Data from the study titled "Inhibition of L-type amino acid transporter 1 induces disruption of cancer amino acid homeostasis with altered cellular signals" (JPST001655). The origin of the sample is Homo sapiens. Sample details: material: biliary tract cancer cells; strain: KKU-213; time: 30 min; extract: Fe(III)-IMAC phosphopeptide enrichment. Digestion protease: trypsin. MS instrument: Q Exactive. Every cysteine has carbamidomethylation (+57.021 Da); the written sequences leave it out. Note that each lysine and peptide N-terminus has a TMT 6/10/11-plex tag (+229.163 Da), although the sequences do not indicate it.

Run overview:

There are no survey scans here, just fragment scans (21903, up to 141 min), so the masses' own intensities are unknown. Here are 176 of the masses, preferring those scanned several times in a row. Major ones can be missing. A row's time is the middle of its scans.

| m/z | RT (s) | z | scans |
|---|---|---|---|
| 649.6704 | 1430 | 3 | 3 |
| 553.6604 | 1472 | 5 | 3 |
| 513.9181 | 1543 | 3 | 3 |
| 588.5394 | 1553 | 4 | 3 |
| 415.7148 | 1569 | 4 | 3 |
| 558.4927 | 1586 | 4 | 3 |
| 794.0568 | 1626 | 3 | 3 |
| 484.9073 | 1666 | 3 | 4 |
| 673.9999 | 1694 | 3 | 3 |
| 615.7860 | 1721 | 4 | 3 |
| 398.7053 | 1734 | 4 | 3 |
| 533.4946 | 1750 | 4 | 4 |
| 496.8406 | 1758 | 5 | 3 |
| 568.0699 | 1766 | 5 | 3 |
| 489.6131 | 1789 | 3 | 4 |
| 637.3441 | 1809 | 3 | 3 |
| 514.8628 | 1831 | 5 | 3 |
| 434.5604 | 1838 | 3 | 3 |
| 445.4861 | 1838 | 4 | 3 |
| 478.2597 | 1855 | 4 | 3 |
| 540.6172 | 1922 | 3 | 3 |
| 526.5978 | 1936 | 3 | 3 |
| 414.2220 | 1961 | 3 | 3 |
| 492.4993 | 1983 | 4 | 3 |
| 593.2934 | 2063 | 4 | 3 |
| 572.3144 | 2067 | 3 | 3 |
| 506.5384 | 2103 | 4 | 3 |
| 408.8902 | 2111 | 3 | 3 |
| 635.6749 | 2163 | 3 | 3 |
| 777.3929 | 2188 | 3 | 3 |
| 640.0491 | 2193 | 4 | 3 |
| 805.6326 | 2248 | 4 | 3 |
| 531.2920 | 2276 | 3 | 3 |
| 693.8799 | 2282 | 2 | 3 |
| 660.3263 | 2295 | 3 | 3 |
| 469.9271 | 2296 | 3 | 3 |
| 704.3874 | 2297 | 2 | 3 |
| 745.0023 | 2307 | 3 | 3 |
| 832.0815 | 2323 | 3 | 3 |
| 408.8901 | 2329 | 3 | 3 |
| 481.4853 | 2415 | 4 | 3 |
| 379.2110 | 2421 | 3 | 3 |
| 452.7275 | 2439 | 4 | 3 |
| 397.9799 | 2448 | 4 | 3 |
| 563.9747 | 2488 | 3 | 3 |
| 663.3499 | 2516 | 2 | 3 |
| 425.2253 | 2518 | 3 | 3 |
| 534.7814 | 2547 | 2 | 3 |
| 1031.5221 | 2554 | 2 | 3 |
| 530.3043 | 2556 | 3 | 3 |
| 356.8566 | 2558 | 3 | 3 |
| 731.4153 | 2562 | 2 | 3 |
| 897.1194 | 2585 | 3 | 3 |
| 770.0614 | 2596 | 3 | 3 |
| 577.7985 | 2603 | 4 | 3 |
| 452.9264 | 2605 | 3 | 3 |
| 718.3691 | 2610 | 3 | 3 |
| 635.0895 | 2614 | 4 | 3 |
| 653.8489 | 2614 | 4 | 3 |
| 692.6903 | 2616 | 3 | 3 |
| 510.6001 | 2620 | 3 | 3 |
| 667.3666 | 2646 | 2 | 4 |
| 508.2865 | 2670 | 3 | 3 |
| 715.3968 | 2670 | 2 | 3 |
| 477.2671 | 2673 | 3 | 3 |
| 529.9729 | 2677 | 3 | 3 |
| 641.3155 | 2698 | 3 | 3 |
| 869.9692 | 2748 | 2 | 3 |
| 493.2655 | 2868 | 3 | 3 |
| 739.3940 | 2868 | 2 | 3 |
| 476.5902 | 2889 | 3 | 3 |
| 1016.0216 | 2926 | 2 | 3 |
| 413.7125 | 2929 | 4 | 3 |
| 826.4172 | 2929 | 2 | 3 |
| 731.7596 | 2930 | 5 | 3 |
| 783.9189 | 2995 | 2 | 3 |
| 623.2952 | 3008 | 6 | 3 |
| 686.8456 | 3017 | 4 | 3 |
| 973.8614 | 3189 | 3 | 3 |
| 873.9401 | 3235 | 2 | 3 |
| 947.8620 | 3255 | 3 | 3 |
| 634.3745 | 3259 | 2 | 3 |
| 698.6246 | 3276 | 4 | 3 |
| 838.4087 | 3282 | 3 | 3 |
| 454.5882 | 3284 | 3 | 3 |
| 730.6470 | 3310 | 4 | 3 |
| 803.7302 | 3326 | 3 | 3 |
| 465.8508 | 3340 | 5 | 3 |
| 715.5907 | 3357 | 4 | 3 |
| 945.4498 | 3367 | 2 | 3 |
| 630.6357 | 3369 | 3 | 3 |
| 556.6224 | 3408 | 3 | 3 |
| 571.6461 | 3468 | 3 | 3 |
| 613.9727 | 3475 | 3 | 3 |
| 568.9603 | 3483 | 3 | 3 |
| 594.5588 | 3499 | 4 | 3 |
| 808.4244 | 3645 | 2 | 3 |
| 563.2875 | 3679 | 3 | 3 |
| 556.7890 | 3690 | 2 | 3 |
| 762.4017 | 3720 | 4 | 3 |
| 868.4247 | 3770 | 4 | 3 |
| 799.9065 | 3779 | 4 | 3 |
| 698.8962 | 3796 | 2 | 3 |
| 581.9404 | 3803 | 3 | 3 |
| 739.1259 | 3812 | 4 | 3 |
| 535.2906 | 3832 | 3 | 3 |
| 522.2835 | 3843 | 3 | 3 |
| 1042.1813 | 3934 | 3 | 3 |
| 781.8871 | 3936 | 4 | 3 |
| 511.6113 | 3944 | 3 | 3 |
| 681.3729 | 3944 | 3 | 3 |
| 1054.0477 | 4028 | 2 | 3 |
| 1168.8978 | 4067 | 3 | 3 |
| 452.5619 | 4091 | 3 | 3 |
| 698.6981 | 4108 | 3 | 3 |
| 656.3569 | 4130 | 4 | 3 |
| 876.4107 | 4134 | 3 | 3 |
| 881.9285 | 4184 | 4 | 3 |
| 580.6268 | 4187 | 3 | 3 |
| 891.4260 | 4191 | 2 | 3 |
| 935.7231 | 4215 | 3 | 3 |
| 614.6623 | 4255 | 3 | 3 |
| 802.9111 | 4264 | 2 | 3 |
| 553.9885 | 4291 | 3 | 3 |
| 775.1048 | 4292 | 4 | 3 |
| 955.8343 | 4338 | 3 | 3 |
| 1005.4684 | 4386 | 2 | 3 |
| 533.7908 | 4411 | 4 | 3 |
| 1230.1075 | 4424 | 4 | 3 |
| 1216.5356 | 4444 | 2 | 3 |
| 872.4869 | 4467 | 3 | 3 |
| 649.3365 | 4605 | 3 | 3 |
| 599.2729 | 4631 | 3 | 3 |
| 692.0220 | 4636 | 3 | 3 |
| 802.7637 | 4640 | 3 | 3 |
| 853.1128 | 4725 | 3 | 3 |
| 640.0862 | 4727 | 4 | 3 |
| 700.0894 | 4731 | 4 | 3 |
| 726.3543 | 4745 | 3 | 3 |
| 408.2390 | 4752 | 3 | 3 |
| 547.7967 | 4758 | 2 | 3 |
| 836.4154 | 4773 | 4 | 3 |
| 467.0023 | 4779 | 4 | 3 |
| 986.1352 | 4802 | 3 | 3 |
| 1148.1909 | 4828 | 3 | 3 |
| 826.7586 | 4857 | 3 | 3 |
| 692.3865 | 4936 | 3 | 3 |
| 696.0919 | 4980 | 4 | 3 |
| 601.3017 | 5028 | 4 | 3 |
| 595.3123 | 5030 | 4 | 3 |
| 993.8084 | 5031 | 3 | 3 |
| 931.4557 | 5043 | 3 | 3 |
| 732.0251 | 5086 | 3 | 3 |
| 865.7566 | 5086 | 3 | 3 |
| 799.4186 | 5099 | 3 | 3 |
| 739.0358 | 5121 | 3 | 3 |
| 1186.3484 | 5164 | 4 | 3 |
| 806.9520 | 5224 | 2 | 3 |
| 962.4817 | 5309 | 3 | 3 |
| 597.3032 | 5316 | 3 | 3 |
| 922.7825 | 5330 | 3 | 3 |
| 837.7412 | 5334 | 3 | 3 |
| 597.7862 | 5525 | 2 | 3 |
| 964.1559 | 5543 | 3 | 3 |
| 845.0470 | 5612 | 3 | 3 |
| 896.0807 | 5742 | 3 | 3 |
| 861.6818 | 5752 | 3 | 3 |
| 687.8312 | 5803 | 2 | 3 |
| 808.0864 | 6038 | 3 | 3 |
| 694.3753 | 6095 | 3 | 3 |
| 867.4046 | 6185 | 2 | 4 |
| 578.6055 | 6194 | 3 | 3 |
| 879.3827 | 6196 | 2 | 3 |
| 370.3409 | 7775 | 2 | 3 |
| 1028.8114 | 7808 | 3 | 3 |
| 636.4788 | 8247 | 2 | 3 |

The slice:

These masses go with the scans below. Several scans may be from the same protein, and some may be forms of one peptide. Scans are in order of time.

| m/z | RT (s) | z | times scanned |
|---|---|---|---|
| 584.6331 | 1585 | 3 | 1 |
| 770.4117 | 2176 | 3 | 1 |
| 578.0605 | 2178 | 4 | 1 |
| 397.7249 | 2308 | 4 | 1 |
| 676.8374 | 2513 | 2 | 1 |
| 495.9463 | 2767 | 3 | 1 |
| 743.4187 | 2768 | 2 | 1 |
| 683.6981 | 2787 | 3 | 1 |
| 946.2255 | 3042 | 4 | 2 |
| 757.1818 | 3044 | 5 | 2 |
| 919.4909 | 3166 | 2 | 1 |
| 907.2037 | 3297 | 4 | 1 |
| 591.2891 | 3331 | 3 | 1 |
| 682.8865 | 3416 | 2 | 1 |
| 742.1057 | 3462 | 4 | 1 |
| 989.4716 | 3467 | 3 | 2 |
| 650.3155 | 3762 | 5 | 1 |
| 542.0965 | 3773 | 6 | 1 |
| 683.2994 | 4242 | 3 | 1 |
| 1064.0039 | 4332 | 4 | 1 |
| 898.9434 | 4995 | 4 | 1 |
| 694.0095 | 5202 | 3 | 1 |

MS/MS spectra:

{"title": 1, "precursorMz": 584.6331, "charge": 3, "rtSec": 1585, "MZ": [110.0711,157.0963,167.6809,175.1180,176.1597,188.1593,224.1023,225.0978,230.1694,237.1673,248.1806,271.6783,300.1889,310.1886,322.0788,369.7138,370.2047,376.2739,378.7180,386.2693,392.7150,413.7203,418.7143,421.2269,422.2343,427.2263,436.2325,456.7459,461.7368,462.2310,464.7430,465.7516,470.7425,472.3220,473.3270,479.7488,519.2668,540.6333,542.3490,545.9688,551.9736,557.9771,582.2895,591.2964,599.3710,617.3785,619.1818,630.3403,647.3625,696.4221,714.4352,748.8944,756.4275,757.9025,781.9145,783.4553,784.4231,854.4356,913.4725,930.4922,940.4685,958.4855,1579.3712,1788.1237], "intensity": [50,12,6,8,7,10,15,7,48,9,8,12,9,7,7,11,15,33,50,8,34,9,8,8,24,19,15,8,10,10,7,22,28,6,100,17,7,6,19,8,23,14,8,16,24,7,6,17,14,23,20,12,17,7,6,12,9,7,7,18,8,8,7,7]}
Candidate: RSSSHSS[+79.9663]PGSPK - uncertain, 50%; or RSSSHSSPGS[+79.9663]PK - uncertain, 45%
Positional isomers that this scan does not fully resolve.
Marked peaks (top candidate): 376.27: y1, 473.33: y2, 237.17: y2^2+, 617.38: y4, 714.44: y5, 386.27: b1, 647.36: b4, 784.42: b5, 392.72: b5^2+, 436.23: b6^2+, 542.35: y3-18, 271.68: y3-18^2+, 599.37: y4-18, 300.19: y4-18^2+, 696.42: y5-18, 783.46: y6-98, 630.34: b4-17, 854.44: b6-17, 427.23: b6-18^2+, 940.47: b7-98, 470.74: b7-98^2+, 519.27: b8-98^2+, 591.30: b10-98^2+, 756.43: a5, 551.97: prec-98^3+, 225.10: SH internal, 322.08: S[+79.9663]PG internal, 110.07: imm. H, 230.17: intact tag

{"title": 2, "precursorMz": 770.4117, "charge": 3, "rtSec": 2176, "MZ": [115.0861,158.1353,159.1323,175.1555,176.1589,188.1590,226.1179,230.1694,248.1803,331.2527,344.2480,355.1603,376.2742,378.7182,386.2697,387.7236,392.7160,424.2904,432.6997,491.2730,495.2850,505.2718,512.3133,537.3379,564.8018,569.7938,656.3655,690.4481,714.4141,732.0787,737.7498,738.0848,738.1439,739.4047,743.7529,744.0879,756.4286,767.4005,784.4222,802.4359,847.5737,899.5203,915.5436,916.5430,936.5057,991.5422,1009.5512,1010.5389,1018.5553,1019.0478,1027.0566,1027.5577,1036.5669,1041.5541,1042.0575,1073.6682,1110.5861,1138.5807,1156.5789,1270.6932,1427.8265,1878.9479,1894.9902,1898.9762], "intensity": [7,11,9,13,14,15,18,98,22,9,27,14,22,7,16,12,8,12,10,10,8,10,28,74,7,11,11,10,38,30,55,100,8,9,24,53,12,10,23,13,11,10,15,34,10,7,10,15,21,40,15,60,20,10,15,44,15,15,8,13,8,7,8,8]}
Candidate: RGS[+79.9663]GSQPQEPENKK - uncertain, 60%; or RGSGS[+79.9663]QPQEPENKK - uncertain, 40%
Positional isomers that this scan does not fully resolve.
Marked peaks (top candidate): 376.27: y1, 847.57: y3, 424.29: y3^2+, 1073.67: y5, 537.34: y5^2+, 1427.83: y8, 714.41: y8^2+, 386.27: b1, 512.31: b3-98, 656.37: b5-98, 784.42: b6-98, 392.72: b6-98^2+, 432.70: b6-18^2+, 505.27: b8-98^2+, 1138.58: b9-98, 569.79: b9-98^2+, 737.75: prec-98^3+, 355.16: PQE internal, 230.17: intact tag, 738.08: prec-98^3+ 13C

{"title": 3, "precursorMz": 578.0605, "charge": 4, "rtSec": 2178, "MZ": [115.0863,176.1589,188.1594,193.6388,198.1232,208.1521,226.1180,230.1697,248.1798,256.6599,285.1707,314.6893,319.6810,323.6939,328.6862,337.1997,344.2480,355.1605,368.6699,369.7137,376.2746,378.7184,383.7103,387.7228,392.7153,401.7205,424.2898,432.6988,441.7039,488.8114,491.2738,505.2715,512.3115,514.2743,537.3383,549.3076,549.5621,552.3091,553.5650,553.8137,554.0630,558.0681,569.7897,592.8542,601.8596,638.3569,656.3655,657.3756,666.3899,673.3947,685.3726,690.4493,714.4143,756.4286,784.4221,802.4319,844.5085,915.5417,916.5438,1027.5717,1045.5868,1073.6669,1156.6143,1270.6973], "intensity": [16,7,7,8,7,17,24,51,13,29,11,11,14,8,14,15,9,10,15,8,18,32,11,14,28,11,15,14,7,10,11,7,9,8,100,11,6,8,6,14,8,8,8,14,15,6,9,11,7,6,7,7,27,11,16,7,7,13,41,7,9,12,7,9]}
Candidate: RGS[+79.9663]GSQPQEPENKK - secure, 98%
Marked peaks: 376.27: y1, 424.29: y3^2+, 488.81: y4^2+, 1073.67: y5, 537.34: y5^2+, 601.86: y6^2+, 714.41: y8^2+, 193.64: b1^2+, 441.70: b6^2+, 592.85: y6-18^2+, 657.38: y7-17^2+, 512.31: b3-98, 256.66: b3-98^2+, 285.17: b4-98^2+, 656.37: b5-98, 328.69: b5-98^2+, 368.67: b5-18^2+, 784.42: b6-98, 392.72: b6-98^2+, 432.70: b6-18^2+, 505.27: b8-98^2+, 569.79: b9-98^2+, 553.57: prec-98^4+, 198.12: QP-28 internal, 226.12: QP internal, 355.16: PQE internal, 230.17: intact tag, 553.81: prec-98^4+ 13C, 554.06: prec-98^4+ 13C2

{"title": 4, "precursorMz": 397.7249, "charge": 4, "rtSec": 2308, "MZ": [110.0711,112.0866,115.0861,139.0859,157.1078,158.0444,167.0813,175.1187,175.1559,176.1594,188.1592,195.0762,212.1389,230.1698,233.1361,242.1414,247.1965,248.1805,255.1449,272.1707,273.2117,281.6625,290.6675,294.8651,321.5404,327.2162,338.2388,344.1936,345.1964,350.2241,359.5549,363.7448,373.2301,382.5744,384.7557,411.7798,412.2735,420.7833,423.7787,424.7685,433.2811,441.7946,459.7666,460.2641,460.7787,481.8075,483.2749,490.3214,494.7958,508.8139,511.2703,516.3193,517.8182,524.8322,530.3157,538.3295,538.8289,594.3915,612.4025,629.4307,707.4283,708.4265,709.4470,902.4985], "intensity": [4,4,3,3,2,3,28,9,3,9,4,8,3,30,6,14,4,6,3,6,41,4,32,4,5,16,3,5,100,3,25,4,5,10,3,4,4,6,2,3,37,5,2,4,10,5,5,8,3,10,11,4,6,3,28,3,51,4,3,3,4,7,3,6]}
Candidate: DPS[+79.9663]PPRKPR - secure, 99%
Marked peaks: 175.12: y1, 272.17: y2, 629.43: y3, 441.79: y5^2+, 294.87: y5^3+, 490.32: y6^2+, 327.22: y6^3+, 345.20: b1, 157.11: y1-18, 255.14: y2-17, 612.40: y3-17, 384.76: y4-17^2+, 433.28: y5-17^2+, 481.81: y6-17^2+, 524.83: y7-98^2+, 511.27: b3-98, 373.23: prec-98^4+, 112.09: imm. R-17, 230.17: intact tag

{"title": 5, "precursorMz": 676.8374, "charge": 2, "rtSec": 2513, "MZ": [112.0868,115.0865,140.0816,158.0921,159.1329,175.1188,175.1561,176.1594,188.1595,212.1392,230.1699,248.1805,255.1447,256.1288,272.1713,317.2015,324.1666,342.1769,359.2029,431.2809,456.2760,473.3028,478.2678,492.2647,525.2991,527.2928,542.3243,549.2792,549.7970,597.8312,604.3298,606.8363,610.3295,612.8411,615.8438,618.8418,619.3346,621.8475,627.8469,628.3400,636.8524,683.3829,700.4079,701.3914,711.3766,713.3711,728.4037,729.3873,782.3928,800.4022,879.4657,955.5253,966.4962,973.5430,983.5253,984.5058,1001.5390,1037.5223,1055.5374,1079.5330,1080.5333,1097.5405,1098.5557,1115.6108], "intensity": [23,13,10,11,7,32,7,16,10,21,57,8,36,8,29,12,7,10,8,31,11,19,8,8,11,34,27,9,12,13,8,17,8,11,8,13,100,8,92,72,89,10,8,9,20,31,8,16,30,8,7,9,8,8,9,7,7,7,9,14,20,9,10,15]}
Candidate: SRS[+79.9663]WPASPR - secure, 99%
Marked peaks: 175.12: y1, 272.17: y2, 359.20: y3, 527.29: y5, 713.37: y6, 317.20: b1, 473.30: b2, 158.09: y1-17, 255.14: y2-17, 342.18: y3-17, 782.39: y7-98, 456.28: b2-17, 542.32: b3-98, 728.40: b4-98, 983.53: b7-98, 492.26: b7-98^2+, 627.85: prec-98^2+, 256.13: PAS internal, 112.09: imm. R-17, 230.17: intact tag

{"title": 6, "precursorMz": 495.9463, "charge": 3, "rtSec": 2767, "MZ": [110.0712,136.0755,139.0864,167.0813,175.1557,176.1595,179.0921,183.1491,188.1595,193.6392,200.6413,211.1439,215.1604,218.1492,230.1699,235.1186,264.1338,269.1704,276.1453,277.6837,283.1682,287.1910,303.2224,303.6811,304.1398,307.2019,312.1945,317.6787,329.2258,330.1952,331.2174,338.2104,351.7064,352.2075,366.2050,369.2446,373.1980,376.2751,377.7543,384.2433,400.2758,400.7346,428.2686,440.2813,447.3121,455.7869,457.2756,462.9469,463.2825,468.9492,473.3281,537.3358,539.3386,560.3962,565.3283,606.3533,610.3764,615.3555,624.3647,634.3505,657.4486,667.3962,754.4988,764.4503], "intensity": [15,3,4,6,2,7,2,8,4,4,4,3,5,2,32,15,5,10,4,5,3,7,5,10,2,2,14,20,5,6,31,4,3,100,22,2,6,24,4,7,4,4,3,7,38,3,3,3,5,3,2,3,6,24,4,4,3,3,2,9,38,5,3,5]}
Candidate: TPHS[+79.9663]PPLAK - secure, 99%
Marked peaks: 376.28: y1, 447.31: y2, 560.40: y3, 657.45: y4, 329.23: y4^2+, 754.50: y5, 377.75: y5^2+, 331.22: b1, 428.27: b2, 565.33: b3, 283.17: b3^2+, 369.24: y5-17^2+, 634.35: b4-98, 317.68: b4-98^2+, 366.21: b5-98^2+, 303.22: a1, 400.28: a2, 537.34: a3, 463.28: prec-98^3+, 183.15: PL-28 internal, 211.14: PL internal, 235.12: PH internal, 110.07: imm. H, 230.17: intact tag

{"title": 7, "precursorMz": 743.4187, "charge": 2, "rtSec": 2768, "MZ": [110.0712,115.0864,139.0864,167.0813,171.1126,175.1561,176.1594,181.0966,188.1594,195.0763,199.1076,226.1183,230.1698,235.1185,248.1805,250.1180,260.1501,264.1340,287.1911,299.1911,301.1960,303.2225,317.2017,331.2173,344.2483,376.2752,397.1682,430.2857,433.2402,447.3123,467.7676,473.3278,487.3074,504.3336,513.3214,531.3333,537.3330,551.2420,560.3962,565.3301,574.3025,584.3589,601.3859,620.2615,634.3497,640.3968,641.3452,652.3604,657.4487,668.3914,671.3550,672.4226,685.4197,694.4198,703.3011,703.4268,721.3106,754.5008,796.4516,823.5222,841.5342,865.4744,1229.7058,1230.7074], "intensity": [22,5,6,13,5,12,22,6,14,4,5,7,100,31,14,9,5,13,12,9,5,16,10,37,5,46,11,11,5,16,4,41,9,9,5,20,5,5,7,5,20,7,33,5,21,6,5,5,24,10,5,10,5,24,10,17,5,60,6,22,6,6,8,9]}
The same neutral mass as scan 6, at another charge and at about the same time. Recurring here: that scan's b1, b3, y1, y2, y3, y4 and y5.
Candidate: TPHS[+79.9663]PPLAK - secure, 99%
Marked peaks: 376.28: y1, 447.31: y2, 560.40: y3, 657.45: y4, 754.50: y5, 331.22: b1, 565.33: b3, 430.29: y2-17, 823.52: y6-98, 634.35: b4-98, 303.22: a1, 537.33: a3, 694.42: prec-98^2+, 110.07: imm. H, 230.17: intact tag

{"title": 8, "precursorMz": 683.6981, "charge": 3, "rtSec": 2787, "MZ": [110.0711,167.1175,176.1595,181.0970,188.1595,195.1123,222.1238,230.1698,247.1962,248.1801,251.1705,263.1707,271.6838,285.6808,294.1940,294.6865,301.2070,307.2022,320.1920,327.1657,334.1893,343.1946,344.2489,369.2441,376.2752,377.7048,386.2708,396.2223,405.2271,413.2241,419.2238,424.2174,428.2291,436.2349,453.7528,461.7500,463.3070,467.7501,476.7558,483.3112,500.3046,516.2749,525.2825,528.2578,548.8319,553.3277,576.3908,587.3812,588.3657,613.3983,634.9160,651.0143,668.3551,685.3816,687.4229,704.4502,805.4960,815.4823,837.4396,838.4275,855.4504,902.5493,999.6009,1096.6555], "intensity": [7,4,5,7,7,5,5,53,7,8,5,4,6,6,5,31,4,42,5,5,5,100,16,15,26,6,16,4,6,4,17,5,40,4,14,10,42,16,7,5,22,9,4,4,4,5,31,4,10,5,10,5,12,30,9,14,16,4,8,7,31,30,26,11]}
Candidate: RPSN[+0.9840]S[+79.9663]TPPPTQLSK - probable, 90%
Marked peaks: 376.28: y1, 463.31: y2, 576.39: y3, 704.45: y4, 805.50: y5, 902.55: y6, 999.60: y7, 500.30: y7^2+, 1096.66: y8, 548.83: y8^2+, 386.27: b1, 285.68: b3^2+, 685.38: b4, 343.19: b4^2+, 687.42: y4-17, 553.33: b3-17, 668.36: b4-17, 334.19: b4-18^2+, 377.70: b5-98^2+, 855.45: b6-98, 428.23: b6-98^2+, 476.76: b7-98^2+, 525.28: b8-98^2+, 167.12: PP-28 internal, 195.11: PP internal, 327.17: PTQ internal, 424.22: PPTQ internal, 230.17: intact tag

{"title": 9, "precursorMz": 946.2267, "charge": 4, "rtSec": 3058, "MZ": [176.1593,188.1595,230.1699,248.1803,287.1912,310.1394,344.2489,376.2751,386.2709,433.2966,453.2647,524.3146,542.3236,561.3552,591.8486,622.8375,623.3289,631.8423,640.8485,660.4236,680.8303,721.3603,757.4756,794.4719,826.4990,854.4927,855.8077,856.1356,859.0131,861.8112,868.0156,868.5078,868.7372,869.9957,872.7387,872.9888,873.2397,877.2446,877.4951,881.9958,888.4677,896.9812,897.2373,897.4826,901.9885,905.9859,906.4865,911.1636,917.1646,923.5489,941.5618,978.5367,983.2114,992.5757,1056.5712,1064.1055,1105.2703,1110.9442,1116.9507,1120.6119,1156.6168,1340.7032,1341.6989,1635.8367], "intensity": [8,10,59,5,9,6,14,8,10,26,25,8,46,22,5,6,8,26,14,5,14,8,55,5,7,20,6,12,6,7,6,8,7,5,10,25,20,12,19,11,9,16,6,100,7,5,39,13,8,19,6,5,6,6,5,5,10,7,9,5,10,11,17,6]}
Candidate: RSS[+79.9663]PSARPPDVPGQQPQAAKS[+79.9663]PS[+79.9663]PVQGK - favoured, 70%; or RS[+79.9663]SPSARPPDVPGQQPQAAKS[+79.9663]PS[+79.9663]PVQGK - outside chance, 10%; or RSSPS[+79.9663]ARPPDVPGQQPQAAKS[+79.9663]PS[+79.9663]PVQGK - outside chance, 5%; or something else - outside chance, 15%
Positional isomers that this scan does not fully resolve.
Marked peaks (top candidate): 376.28: y1, 433.30: y2, 561.36: y3, 660.42: y4, 757.48: y5, 386.27: b1, 680.83: b10^2+, 826.50: y6-98, 923.55: y7-98, 542.32: b3-98, 631.84: b10-98^2+, 721.36: b11-18^2+, 310.14: PPD internal, 230.17: intact tag

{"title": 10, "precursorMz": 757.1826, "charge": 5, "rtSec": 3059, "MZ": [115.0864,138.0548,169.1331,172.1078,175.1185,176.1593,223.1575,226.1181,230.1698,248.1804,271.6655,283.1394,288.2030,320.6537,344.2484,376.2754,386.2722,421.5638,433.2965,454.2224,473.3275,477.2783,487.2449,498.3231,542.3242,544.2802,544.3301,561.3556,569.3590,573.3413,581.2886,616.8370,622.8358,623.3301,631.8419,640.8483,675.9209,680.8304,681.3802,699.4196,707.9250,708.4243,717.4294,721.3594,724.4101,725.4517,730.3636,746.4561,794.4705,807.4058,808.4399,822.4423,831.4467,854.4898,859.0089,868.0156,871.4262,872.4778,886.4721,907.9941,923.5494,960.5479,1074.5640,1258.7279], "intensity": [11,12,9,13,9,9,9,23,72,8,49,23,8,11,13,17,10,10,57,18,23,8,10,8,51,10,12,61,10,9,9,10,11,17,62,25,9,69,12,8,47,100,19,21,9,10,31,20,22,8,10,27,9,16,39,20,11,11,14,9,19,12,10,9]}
Candidate: RSS[+79.9663]PSARPPDVPGQQPQAAKS[+79.9663]PS[+79.9663]PVQGK - probable, 85%; or RS[+79.9663]SPSARPPDVPGQQPQAAKS[+79.9663]PS[+79.9663]PVQGK - outside chance, 10%
Positional isomers that this scan does not fully resolve.
Marked peaks (top candidate): 376.28: y1, 433.30: y2, 561.36: y3, 386.27: b1, 320.65: b3^2+, 680.83: b10^2+, 454.22: b10^3+, 730.36: b11^2+, 487.24: b11^3+, 807.41: b13^2+, 871.43: b14^2+, 581.29: b14^3+, 544.33: y3-17, 923.55: y7-98, 724.41: y9-98^2+, 907.99: y13-98^2+, 542.32: b3-98, 271.67: b3-98^2+, 477.28: b7-98^2+, 631.84: b10-98^2+, 681.38: b11-98^2+, 721.36: b11-18^2+, 822.44: b14-98^2+, 886.47: b15-98^2+, 226.12: QP internal, 283.14: PGQ internal, 725.45: PQAAK internal, 230.17: intact tag

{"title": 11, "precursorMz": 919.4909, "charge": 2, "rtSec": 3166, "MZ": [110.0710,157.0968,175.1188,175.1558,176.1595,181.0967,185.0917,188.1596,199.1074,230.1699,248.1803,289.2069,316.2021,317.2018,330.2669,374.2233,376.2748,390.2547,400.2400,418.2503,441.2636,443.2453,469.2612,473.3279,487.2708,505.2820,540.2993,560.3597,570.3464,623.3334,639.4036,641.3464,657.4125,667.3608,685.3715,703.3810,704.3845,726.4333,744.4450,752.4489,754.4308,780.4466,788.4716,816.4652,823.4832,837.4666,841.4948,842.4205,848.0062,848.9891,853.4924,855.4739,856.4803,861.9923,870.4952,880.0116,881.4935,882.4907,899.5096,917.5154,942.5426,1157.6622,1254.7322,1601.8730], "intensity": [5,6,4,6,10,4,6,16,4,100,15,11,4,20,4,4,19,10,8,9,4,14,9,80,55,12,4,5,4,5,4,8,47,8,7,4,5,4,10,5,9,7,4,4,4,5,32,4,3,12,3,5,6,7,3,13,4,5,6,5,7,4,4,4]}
Candidate: STSPTLT[+79.9663]PSPSPK - probable, 95%
Marked peaks: 376.27: y1, 473.33: y2, 560.36: y3, 657.41: y4, 744.45: y5, 841.49: y6, 317.20: b1, 418.25: b2, 505.28: b3, 703.38: b5, 816.47: b6, 639.40: y4-18, 726.43: y5-18, 823.48: y6-18, 400.24: b2-18, 487.27: b3-18, 685.37: b5-18, 899.51: b7-98, 289.21: a1, 390.25: a2, 788.47: a6, 870.50: prec-98^2+, 157.10: SP-28 internal, 181.10: PT-18 internal, 185.09: SP internal, 199.11: PT internal, 230.17: intact tag

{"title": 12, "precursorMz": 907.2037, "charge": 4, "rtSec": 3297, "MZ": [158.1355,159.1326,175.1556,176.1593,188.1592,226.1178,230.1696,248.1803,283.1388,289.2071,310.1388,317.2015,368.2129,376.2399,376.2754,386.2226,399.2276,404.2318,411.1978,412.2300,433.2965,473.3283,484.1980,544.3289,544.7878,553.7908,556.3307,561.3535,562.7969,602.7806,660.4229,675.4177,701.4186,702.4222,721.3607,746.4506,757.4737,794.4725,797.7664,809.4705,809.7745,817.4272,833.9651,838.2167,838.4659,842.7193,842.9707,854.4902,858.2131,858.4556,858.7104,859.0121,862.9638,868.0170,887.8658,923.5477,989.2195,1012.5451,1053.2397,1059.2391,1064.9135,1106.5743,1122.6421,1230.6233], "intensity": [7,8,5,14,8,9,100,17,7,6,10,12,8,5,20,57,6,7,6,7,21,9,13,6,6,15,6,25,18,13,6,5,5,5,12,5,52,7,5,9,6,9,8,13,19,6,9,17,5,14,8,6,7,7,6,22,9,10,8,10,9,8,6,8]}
Against scan 10, the neutral mass is about 156.09 Da lighter. The peaks in common include that scan's y1, y2 and y3. Shifted by that mass, divided by the ion's charge: that scan's b10^2+ to 602.78 (b9^2+ here).
Candidate: SS[+79.9663]PSARPPDVPGQQPQAAKS[+79.9663]PS[+79.9663]PVQGK - favoured, 80%; or SSPS[+79.9663]ARPPDVPGQQPQAAKS[+79.9663]PS[+79.9663]PVQGK - outside chance, 5%; or something else - outside chance, 15%
Positional isomers that this scan does not fully resolve.
Marked peaks (top candidate): 376.28: y1, 433.30: y2, 561.35: y3, 660.42: y4, 757.47: y5, 317.20: b1, 484.20: b2, 602.78: b9^2+, 544.33: y3-17, 923.55: y7-98, 386.22: b2-98, 399.23: b6-98^2+, 1106.57: b9-98, 553.79: b9-98^2+, 289.21: a1, 283.14: PGQ internal, 310.14: PPD internal, 411.20: PGQQ internal, 412.23: PSAR internal, 230.17: intact tag

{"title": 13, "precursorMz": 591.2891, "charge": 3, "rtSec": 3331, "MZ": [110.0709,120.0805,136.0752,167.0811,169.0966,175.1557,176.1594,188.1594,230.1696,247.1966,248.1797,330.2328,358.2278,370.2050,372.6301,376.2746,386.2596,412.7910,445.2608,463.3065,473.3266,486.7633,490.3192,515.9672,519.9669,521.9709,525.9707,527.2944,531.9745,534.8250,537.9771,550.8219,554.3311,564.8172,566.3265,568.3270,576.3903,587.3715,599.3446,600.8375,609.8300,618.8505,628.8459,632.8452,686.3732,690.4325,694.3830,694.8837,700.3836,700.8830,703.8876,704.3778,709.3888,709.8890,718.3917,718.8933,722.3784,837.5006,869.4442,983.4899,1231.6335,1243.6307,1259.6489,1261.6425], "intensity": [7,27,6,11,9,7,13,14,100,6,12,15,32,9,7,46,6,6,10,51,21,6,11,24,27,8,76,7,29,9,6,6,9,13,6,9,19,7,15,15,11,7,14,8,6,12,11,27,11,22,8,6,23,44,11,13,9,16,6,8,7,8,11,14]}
Candidate: QSS[+79.9663]S[+79.9663]RFNLSK - probable, 90%; or QS[+79.9663]S[+79.9663]SRFNLSK - outside chance, 5%
Positional isomers that this scan does not fully resolve.
Marked peaks (top candidate): 376.27: y1, 463.31: y2, 576.39: y3, 690.43: y4, 837.50: y5, 358.23: b1, 445.26: b2, 330.23: a1, 120.08: imm. F, 230.17: intact tag

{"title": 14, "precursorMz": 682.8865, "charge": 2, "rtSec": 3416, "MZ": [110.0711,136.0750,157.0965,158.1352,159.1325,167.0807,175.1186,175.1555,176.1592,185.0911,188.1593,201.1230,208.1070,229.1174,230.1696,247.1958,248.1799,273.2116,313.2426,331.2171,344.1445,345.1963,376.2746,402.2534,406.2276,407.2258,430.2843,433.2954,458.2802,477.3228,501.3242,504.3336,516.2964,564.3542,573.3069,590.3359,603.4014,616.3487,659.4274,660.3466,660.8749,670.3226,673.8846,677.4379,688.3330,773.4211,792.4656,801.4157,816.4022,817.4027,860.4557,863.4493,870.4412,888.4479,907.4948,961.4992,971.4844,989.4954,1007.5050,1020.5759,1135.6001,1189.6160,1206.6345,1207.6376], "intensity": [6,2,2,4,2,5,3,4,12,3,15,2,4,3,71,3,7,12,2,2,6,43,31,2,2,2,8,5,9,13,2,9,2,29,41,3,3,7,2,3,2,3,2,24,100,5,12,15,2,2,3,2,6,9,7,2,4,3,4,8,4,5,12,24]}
Candidate: DLDDISTK - secure, 99%
Marked peaks: 376.27: y1, 477.32: y2, 564.35: y3, 677.44: y4, 792.47: y5, 907.49: y6, 1020.58: y7, 345.20: b1, 458.28: b2, 573.31: b3, 688.33: b4, 801.42: b5, 888.45: b6, 989.50: b7, 659.43: y4-18, 670.32: b4-18, 870.44: b6-18, 971.48: b7-18, 430.28: a2, 773.42: a5, 860.46: a6, 961.50: a7, 673.88: prec-18^2+, 201.12: IS internal, 229.12: LD internal, 344.14: LDD internal, 230.17: intact tag

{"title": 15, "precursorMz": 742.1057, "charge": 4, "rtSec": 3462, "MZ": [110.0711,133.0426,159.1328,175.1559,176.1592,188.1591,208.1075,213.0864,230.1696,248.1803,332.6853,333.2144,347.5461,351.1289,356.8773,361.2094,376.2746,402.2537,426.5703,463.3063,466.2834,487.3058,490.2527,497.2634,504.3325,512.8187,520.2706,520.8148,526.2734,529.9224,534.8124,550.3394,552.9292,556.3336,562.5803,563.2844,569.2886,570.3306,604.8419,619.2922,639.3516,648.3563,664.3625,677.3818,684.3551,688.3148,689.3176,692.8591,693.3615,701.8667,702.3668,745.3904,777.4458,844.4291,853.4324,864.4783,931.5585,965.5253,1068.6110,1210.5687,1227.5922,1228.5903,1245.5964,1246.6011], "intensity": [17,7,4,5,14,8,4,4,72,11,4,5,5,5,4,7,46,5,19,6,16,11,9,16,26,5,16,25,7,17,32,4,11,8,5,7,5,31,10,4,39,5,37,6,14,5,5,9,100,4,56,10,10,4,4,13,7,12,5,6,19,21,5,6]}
Candidate: KSEAGHAS[+79.9663]SPDS[+79.9663]EVTSLCQK - uncertain, 45%; or KSEAGHAS[+79.9663]S[+79.9663]PDSEVTSLCQK - outside chance, 25%; or KSEAGHASS[+79.9663]PDS[+79.9663]EVTSLCQK - outside chance, 25%
Positional isomers that this scan does not fully resolve.
Marked peaks (top candidate): 376.27: y1, 504.33: y2, 664.36: y3, 332.69: y3^2+, 777.45: y4, 864.48: y5, 965.53: y6, 402.25: b3^2+, 931.56: b5, 466.28: b5^2+, 1068.61: b6, 534.81: b6^2+, 356.88: b6^3+, 570.33: b7^2+, 487.31: y2-17, 604.84: b8-98^2+, 648.36: b9-98^2+, 110.07: imm. H, 133.04: imm. C(cam), 230.17: intact tag

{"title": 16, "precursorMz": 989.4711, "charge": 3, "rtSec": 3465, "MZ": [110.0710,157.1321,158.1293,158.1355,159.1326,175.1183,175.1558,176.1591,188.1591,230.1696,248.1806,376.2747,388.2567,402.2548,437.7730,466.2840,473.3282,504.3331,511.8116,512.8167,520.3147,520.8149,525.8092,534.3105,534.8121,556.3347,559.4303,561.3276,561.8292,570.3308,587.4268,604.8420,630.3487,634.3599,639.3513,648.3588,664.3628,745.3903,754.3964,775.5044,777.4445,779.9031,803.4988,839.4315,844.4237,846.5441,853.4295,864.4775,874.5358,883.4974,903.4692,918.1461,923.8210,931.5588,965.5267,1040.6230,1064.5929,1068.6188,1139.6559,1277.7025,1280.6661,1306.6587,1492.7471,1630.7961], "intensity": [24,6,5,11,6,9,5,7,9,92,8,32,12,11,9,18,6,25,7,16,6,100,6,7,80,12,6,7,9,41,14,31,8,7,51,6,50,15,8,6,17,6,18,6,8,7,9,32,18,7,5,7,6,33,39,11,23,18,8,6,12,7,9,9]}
Candidate: KSEAGHAS[+79.9663]S[+79.9663]PDSEVTSLCQK isolated at M+1 - probable, 85%; or KSEAGHAS[+79.9663]SPDS[+79.9663]EVTSLCQK isolated at M+1 - outside chance, 10%
Positional isomers that this scan does not fully resolve.
Marked peaks (top candidate): 376.27: y1, 504.33: y2, 664.36: y3, 777.44: y4, 864.48: y5, 965.53: y6, 1064.59: y7, 1280.67: y9, 1492.75: y11, 587.43: b1, 803.50: b3, 402.25: b3^2+, 874.54: b4, 437.77: b4^2+, 931.56: b5, 466.28: b5^2+, 1068.62: b6, 534.81: b6^2+, 1139.66: b7, 570.33: b7^2+, 1306.66: b8, 525.81: b6-18^2+, 561.33: b7-18^2+, 604.84: b8-98^2+, 559.43: a1, 775.50: a3, 846.54: a4, 1040.62: a6, 110.07: imm. H, 230.17: intact tag, 561.83: b7-18^2+ 13C

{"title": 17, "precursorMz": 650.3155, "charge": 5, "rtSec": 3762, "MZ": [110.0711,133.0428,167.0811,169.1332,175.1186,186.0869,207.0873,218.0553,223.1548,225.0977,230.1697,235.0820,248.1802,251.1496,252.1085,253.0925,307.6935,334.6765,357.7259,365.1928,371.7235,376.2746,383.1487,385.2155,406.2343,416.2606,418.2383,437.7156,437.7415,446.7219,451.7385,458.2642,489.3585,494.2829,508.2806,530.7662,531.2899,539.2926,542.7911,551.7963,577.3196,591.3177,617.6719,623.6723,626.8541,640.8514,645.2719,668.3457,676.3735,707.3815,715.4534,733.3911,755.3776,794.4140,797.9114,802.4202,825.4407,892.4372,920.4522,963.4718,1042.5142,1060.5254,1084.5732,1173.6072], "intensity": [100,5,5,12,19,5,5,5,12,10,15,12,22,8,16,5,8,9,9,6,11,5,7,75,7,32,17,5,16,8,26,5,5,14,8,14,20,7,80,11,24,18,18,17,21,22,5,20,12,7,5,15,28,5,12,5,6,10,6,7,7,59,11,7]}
Candidate: RLNECIS[+79.9663]PVANEMNHLPAHSHDLQR - secure, 99%
Marked peaks: 175.12: y1, 416.26: y3, 531.29: y4, 668.35: y5, 334.68: y5^2+, 755.38: y6, 892.44: y7, 446.72: y7^2+, 963.47: y8, 1060.53: y9, 530.77: y9^2+, 1173.61: y10, 371.72: b4^2+, 451.74: b5^2+, 508.28: b6^2+, 437.72: y7-18^2+, 1042.51: y9-18, 1084.57: b7-98, 542.79: b7-98^2+, 591.32: b8-98^2+, 640.85: b9-98^2+, 676.37: b10-98^2+, 733.39: b11-98^2+, 797.91: b12-98^2+, 920.45: b14-98^2+, 186.09: AN internal, 207.09: HS-18 internal, 223.15: HL-28 internal, 225.10: HS internal, 251.15: HL internal, 252.11: NH internal, 253.09: HD internal, 365.19: NHL internal, 383.15: MNH internal, 645.27: PAHSHD internal, 110.07: imm. H, 133.04: imm. C(cam), 230.17: intact tag

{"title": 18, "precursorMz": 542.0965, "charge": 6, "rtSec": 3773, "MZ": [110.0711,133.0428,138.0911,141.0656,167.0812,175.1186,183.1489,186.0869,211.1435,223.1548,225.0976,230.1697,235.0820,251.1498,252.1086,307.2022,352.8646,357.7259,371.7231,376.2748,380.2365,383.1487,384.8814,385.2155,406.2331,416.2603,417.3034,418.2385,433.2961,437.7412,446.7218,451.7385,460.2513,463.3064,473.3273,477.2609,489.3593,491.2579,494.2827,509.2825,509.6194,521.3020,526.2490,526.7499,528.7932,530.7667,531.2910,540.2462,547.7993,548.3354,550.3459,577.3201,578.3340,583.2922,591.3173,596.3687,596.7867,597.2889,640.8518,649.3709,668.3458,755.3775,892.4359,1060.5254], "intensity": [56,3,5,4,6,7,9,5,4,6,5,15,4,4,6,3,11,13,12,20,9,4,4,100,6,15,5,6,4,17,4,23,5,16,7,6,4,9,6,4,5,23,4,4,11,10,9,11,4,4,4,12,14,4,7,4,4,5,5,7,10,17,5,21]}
The same neutral mass as scan 17, in a different charge state and at about the same time. Recurring here: scan 17's y3, y4, y5, y6, y7, y7^2+, y9 and y9^2+.
Candidate: RLNECIS[+79.9663]PVANEMNHLPAHSHDLQR - secure, 99%
Marked peaks: 175.12: y1, 416.26: y3, 531.29: y4, 668.35: y5, 755.38: y6, 892.44: y7, 446.72: y7^2+, 1060.53: y9, 530.77: y9^2+, 307.20: b3^2+, 371.72: b4^2+, 451.74: b5^2+, 596.37: b3-17, 591.32: b8-98^2+, 640.85: b9-98^2+, 383.15: MNH internal, 110.07: imm. H, 133.04: imm. C(cam), 230.17: intact tag

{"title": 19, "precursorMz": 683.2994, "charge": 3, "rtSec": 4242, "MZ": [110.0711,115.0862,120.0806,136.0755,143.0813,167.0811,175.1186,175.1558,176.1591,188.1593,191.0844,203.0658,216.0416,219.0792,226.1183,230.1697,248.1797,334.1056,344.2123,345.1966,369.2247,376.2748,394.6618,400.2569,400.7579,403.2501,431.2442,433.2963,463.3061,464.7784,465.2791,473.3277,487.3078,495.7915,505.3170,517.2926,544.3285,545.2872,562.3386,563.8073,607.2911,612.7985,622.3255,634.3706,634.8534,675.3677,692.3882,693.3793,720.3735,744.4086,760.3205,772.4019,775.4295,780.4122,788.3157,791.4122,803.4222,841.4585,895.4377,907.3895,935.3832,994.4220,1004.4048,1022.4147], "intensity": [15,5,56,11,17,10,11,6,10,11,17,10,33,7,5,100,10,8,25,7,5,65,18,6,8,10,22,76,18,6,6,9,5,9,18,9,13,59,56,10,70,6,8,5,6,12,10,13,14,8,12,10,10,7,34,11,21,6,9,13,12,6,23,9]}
Candidate: NSNY[+79.9663]FSMDSMEGK - secure, 99%
Marked peaks: 376.27: y1, 433.30: y2, 562.34: y3, 693.38: y4, 780.41: y5, 895.44: y6, 344.21: b1, 431.24: b2, 545.29: b3, 788.32: b4, 935.38: b5, 1022.41: b6, 544.33: y3-18, 675.37: y4-18, 1004.40: b6-18, 403.25: a2, 517.29: a3, 760.32: a4, 907.39: a5, 994.42: a6, 191.08: SM-28 internal, 203.07: DS internal, 219.08: SM internal, 334.11: SMD internal, 120.08: imm. F, 136.08: imm. Y, 216.04: imm. Y(ph), 230.17: intact tag

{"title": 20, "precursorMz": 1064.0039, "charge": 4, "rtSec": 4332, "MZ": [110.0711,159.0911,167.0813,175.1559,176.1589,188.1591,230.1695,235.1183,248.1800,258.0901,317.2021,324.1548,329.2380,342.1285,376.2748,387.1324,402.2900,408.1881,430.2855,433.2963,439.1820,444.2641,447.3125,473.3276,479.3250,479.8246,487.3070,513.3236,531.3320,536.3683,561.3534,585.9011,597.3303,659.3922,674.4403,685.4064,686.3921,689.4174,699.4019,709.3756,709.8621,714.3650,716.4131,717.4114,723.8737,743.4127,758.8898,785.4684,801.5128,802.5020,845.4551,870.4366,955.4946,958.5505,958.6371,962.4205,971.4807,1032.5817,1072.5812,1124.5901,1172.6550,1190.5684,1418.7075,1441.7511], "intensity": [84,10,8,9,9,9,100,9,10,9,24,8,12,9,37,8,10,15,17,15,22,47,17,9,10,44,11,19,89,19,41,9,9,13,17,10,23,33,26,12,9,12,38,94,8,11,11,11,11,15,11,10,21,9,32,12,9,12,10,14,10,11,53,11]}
Candidate: SLTWPPSGS[+79.9663]PSHAGTTPPEN[+0.9840]GLSEHPCETEQINAK - favoured, 80%; or SLTWPPSGS[+79.9663]PSHAGTTPPENGLSEHPCETEQINAK isolated at M+1 - outside chance, 5%; or something else - outside chance, 15%
The 1 Da shift has two readings: isotope or deamidation.
Marked peaks (top candidate): 376.27: y1, 447.31: y2, 561.35: y3, 674.44: y4, 802.50: y5, 1032.58: y7, 1418.71: y10, 709.86: y10^2+, 971.48: y15^2+, 1190.57: y19^2+, 317.20: b1, 430.29: b2, 531.33: b3, 717.41: b4, 785.47: y5-17, 513.32: b3-18, 699.40: b4-18, 1124.59: b9-98, 758.89: b13-98^2+, 402.29: a2, 689.42: a4, 235.12: HP internal, 258.09: PC internal, 324.15: PPE internal, 342.13: PEN[+0.9840] internal, 387.13: PCE internal, 439.18: PPEN[+0.9840] internal, 110.07: imm. H, 159.09: imm. W, 230.17: intact tag

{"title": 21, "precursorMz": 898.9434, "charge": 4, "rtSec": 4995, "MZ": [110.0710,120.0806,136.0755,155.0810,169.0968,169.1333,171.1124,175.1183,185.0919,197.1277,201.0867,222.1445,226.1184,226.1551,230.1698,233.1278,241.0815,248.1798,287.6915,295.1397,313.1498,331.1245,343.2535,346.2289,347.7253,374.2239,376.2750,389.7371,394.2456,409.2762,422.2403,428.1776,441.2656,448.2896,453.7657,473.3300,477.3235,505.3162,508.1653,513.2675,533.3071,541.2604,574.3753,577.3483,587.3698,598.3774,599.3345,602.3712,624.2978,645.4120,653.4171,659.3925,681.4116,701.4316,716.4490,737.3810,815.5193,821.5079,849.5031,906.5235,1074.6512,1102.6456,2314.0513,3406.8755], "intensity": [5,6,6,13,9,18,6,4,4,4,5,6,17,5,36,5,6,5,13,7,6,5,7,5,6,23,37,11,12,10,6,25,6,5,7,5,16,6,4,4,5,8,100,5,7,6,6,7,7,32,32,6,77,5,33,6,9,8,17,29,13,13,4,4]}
Candidate: GSPPLPAGPVPSQDITLS[+79.9663]S[+79.9663]EEEAEVAAPTK - outside chance, 15%; or GSPPLPAGPVPS[+79.9663]QDITLS[+79.9663]SEEEAEVAAPTK - outside chance, 15%; or GSPPLPAGPVPS[+79.9663]QDIT[+79.9663]LSSEEEAEVAAPTK - outside chance, 15%; or GSPPLPAGPVPS[+79.9663]QDITLSS[+79.9663]EEEAEVAAPTK - outside chance, 15%; or something else - uncertain, 40%
Positional isomers that this scan does not fully resolve.
Marked peaks (top candidate): 376.28: y1, 477.32: y2, 574.38: y3, 287.69: y3^2+, 645.41: y4, 716.45: y5, 815.52: y6, 374.22: b2, 681.41: b5, 849.50: b7, 906.52: b8, 1102.65: b10, 346.23: a2, 653.42: a5, 821.51: a7, 1074.65: a10, 155.08: GP internal, 169.10: PA internal, 169.13: PV-28 internal, 171.11: VA internal, 185.09: SP internal, 197.13: PV internal, 201.09: EA internal, 226.12: PAG internal, 295.14: PSQ-18 internal, 313.15: PSQ internal, 331.12: SQD internal, 422.24: PAGPV internal, 428.18: PSQD internal, 533.31: PPLPAG internal, 541.26: PSQDI internal, 624.30: PVPSQD internal, 230.17: intact tag

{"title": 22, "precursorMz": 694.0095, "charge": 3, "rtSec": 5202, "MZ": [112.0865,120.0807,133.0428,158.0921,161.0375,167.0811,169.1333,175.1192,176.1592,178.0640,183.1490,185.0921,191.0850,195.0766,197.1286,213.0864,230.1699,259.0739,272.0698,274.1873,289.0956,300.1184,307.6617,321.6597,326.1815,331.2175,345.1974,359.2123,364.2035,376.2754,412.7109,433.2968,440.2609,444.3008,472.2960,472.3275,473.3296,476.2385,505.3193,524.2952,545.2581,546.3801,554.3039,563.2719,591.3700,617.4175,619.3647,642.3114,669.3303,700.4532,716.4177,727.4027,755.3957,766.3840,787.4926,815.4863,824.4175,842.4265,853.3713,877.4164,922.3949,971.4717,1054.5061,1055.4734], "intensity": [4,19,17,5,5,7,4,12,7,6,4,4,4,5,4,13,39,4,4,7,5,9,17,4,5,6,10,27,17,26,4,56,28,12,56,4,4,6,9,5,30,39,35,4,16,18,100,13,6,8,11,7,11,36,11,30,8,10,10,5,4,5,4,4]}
Candidate: ELFPVLCQPDNPS[+79.9663]VR - secure, 99%
Marked peaks: 175.12: y1, 274.19: y2, 359.21: b1, 472.30: b2, 619.36: b3, 716.42: b4, 815.49: b5, 158.09: y1-17, 440.26: y4-98, 554.30: y5-98, 669.33: y6-98, 766.38: y7-98, 331.22: a1, 444.30: a2, 591.37: a3, 787.49: a5, 169.13: PV-28 internal, 185.09: PD-28 internal, 197.13: PV internal, 213.09: PD internal, 289.10: CQ internal, 112.09: imm. R-17, 120.08: imm. F, 133.04: imm. C(cam), 230.17: intact tag

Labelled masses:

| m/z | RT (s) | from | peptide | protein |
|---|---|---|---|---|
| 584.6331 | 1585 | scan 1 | RSSSHSS[+79.9663]PGSPK (site uncertain) | ZCCHC8 |
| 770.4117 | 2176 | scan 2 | RGS[+79.9663]GSQPQEPENKK (site uncertain) | SP100 |
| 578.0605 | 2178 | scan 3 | RGS[+79.9663]GSQPQEPENKK | SP100 |
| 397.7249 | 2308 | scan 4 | DPS[+79.9663]PPRKPR | NOM1 |
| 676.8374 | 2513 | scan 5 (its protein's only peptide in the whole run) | SRS[+79.9663]WPASPR | PTOV1 (rests on one peptide) |
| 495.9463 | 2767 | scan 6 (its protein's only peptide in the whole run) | TPHS[+79.9663]PPLAK | TNS4 (rests on one peptide) |
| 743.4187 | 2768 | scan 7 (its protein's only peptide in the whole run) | TPHS[+79.9663]PPLAK | TNS4 (rests on one peptide) |
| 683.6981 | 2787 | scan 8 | RPSN[+0.9840]S[+79.9663]TPPPTQLSK | PPP2R5D |
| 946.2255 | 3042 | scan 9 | RSS[+79.9663]PSARPPDVPGQQPQAAKS[+79.9663]PS[+79.9663]PVQGK (site uncertain) | ZFP91 |
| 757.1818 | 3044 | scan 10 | RSS[+79.9663]PSARPPDVPGQQPQAAKS[+79.9663]PS[+79.9663]PVQGK (site uncertain) | ZFP91 |
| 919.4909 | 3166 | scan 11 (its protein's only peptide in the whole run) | STSPTLT[+79.9663]PSPSPK | ANKS6 (rests on one peptide) |
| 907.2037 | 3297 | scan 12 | SS[+79.9663]PSARPPDVPGQQPQAAKS[+79.9663]PS[+79.9663]PVQGK (site uncertain) | ZFP91 |
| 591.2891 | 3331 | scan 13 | QSS[+79.9663]S[+79.9663]RFNLSK (site uncertain) | PPP2R5D |
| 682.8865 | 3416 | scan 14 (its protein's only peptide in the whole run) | DLDDISTK | FIBP (rests on one peptide) |
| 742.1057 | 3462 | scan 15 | KSEAGHAS[+79.9663]SPDS[+79.9663]EVTSLCQK (site uncertain) | ZCCHC8 |
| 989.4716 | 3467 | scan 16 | KSEAGHAS[+79.9663]S[+79.9663]PDSEVTSLCQK isolated at M+1 (site uncertain) | ZCCHC8 |
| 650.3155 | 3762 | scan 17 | RLNECIS[+79.9663]PVANEMNHLPAHSHDLQR | SP100 |
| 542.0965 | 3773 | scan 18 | RLNECIS[+79.9663]PVANEMNHLPAHSHDLQR | SP100 |
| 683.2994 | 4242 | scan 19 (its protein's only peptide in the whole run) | NSNY[+79.9663]FSMDSMEGK | TRIM29 (rests on one peptide) |
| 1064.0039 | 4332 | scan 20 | SLTWPPSGS[+79.9663]PSHAGTTPPEN[+0.9840]GLSEHPCETEQINAK (uncertain) | SP100 |
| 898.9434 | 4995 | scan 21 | GSPPLPAGPVPSQDITLS[+79.9663]S[+79.9663]EEEAEVAAPTK (only a guess) | RABL6, if the peptide is right |
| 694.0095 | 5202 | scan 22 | ELFPVLCQPDNPS[+79.9663]VR | DHX8 |

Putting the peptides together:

- Scans 1, 15 and 16: 2 peptides of Zinc finger CCHC domain-containing protein 8 (ZCCHC8, Q6NZY4). These scans cover residues 418-429 and 590-609 of its 707 residues.
- Scans 2, 3, 17, 18 and 20: 3 peptides of Nuclear autoantigen Sp-100 (SP100, P23497). These scans cover residues 12-36, 183-217 and 474-487 of its 879 residues.
- Scans 8 and 13: 2 peptides of Serine/threonine-protein phosphatase 2A 56 kDa regulatory subunit delta isoform (PPP2R5D, Q14738). These scans cover residues 58-71 and 87-96 of its 602 residues.
- Scans 9, 10 and 12: 2 peptides of E3 ubiquitin-protein ligase ZFP91 (ZFP91, Q96JP5). These scans cover residues 81-108 of its 570 residues.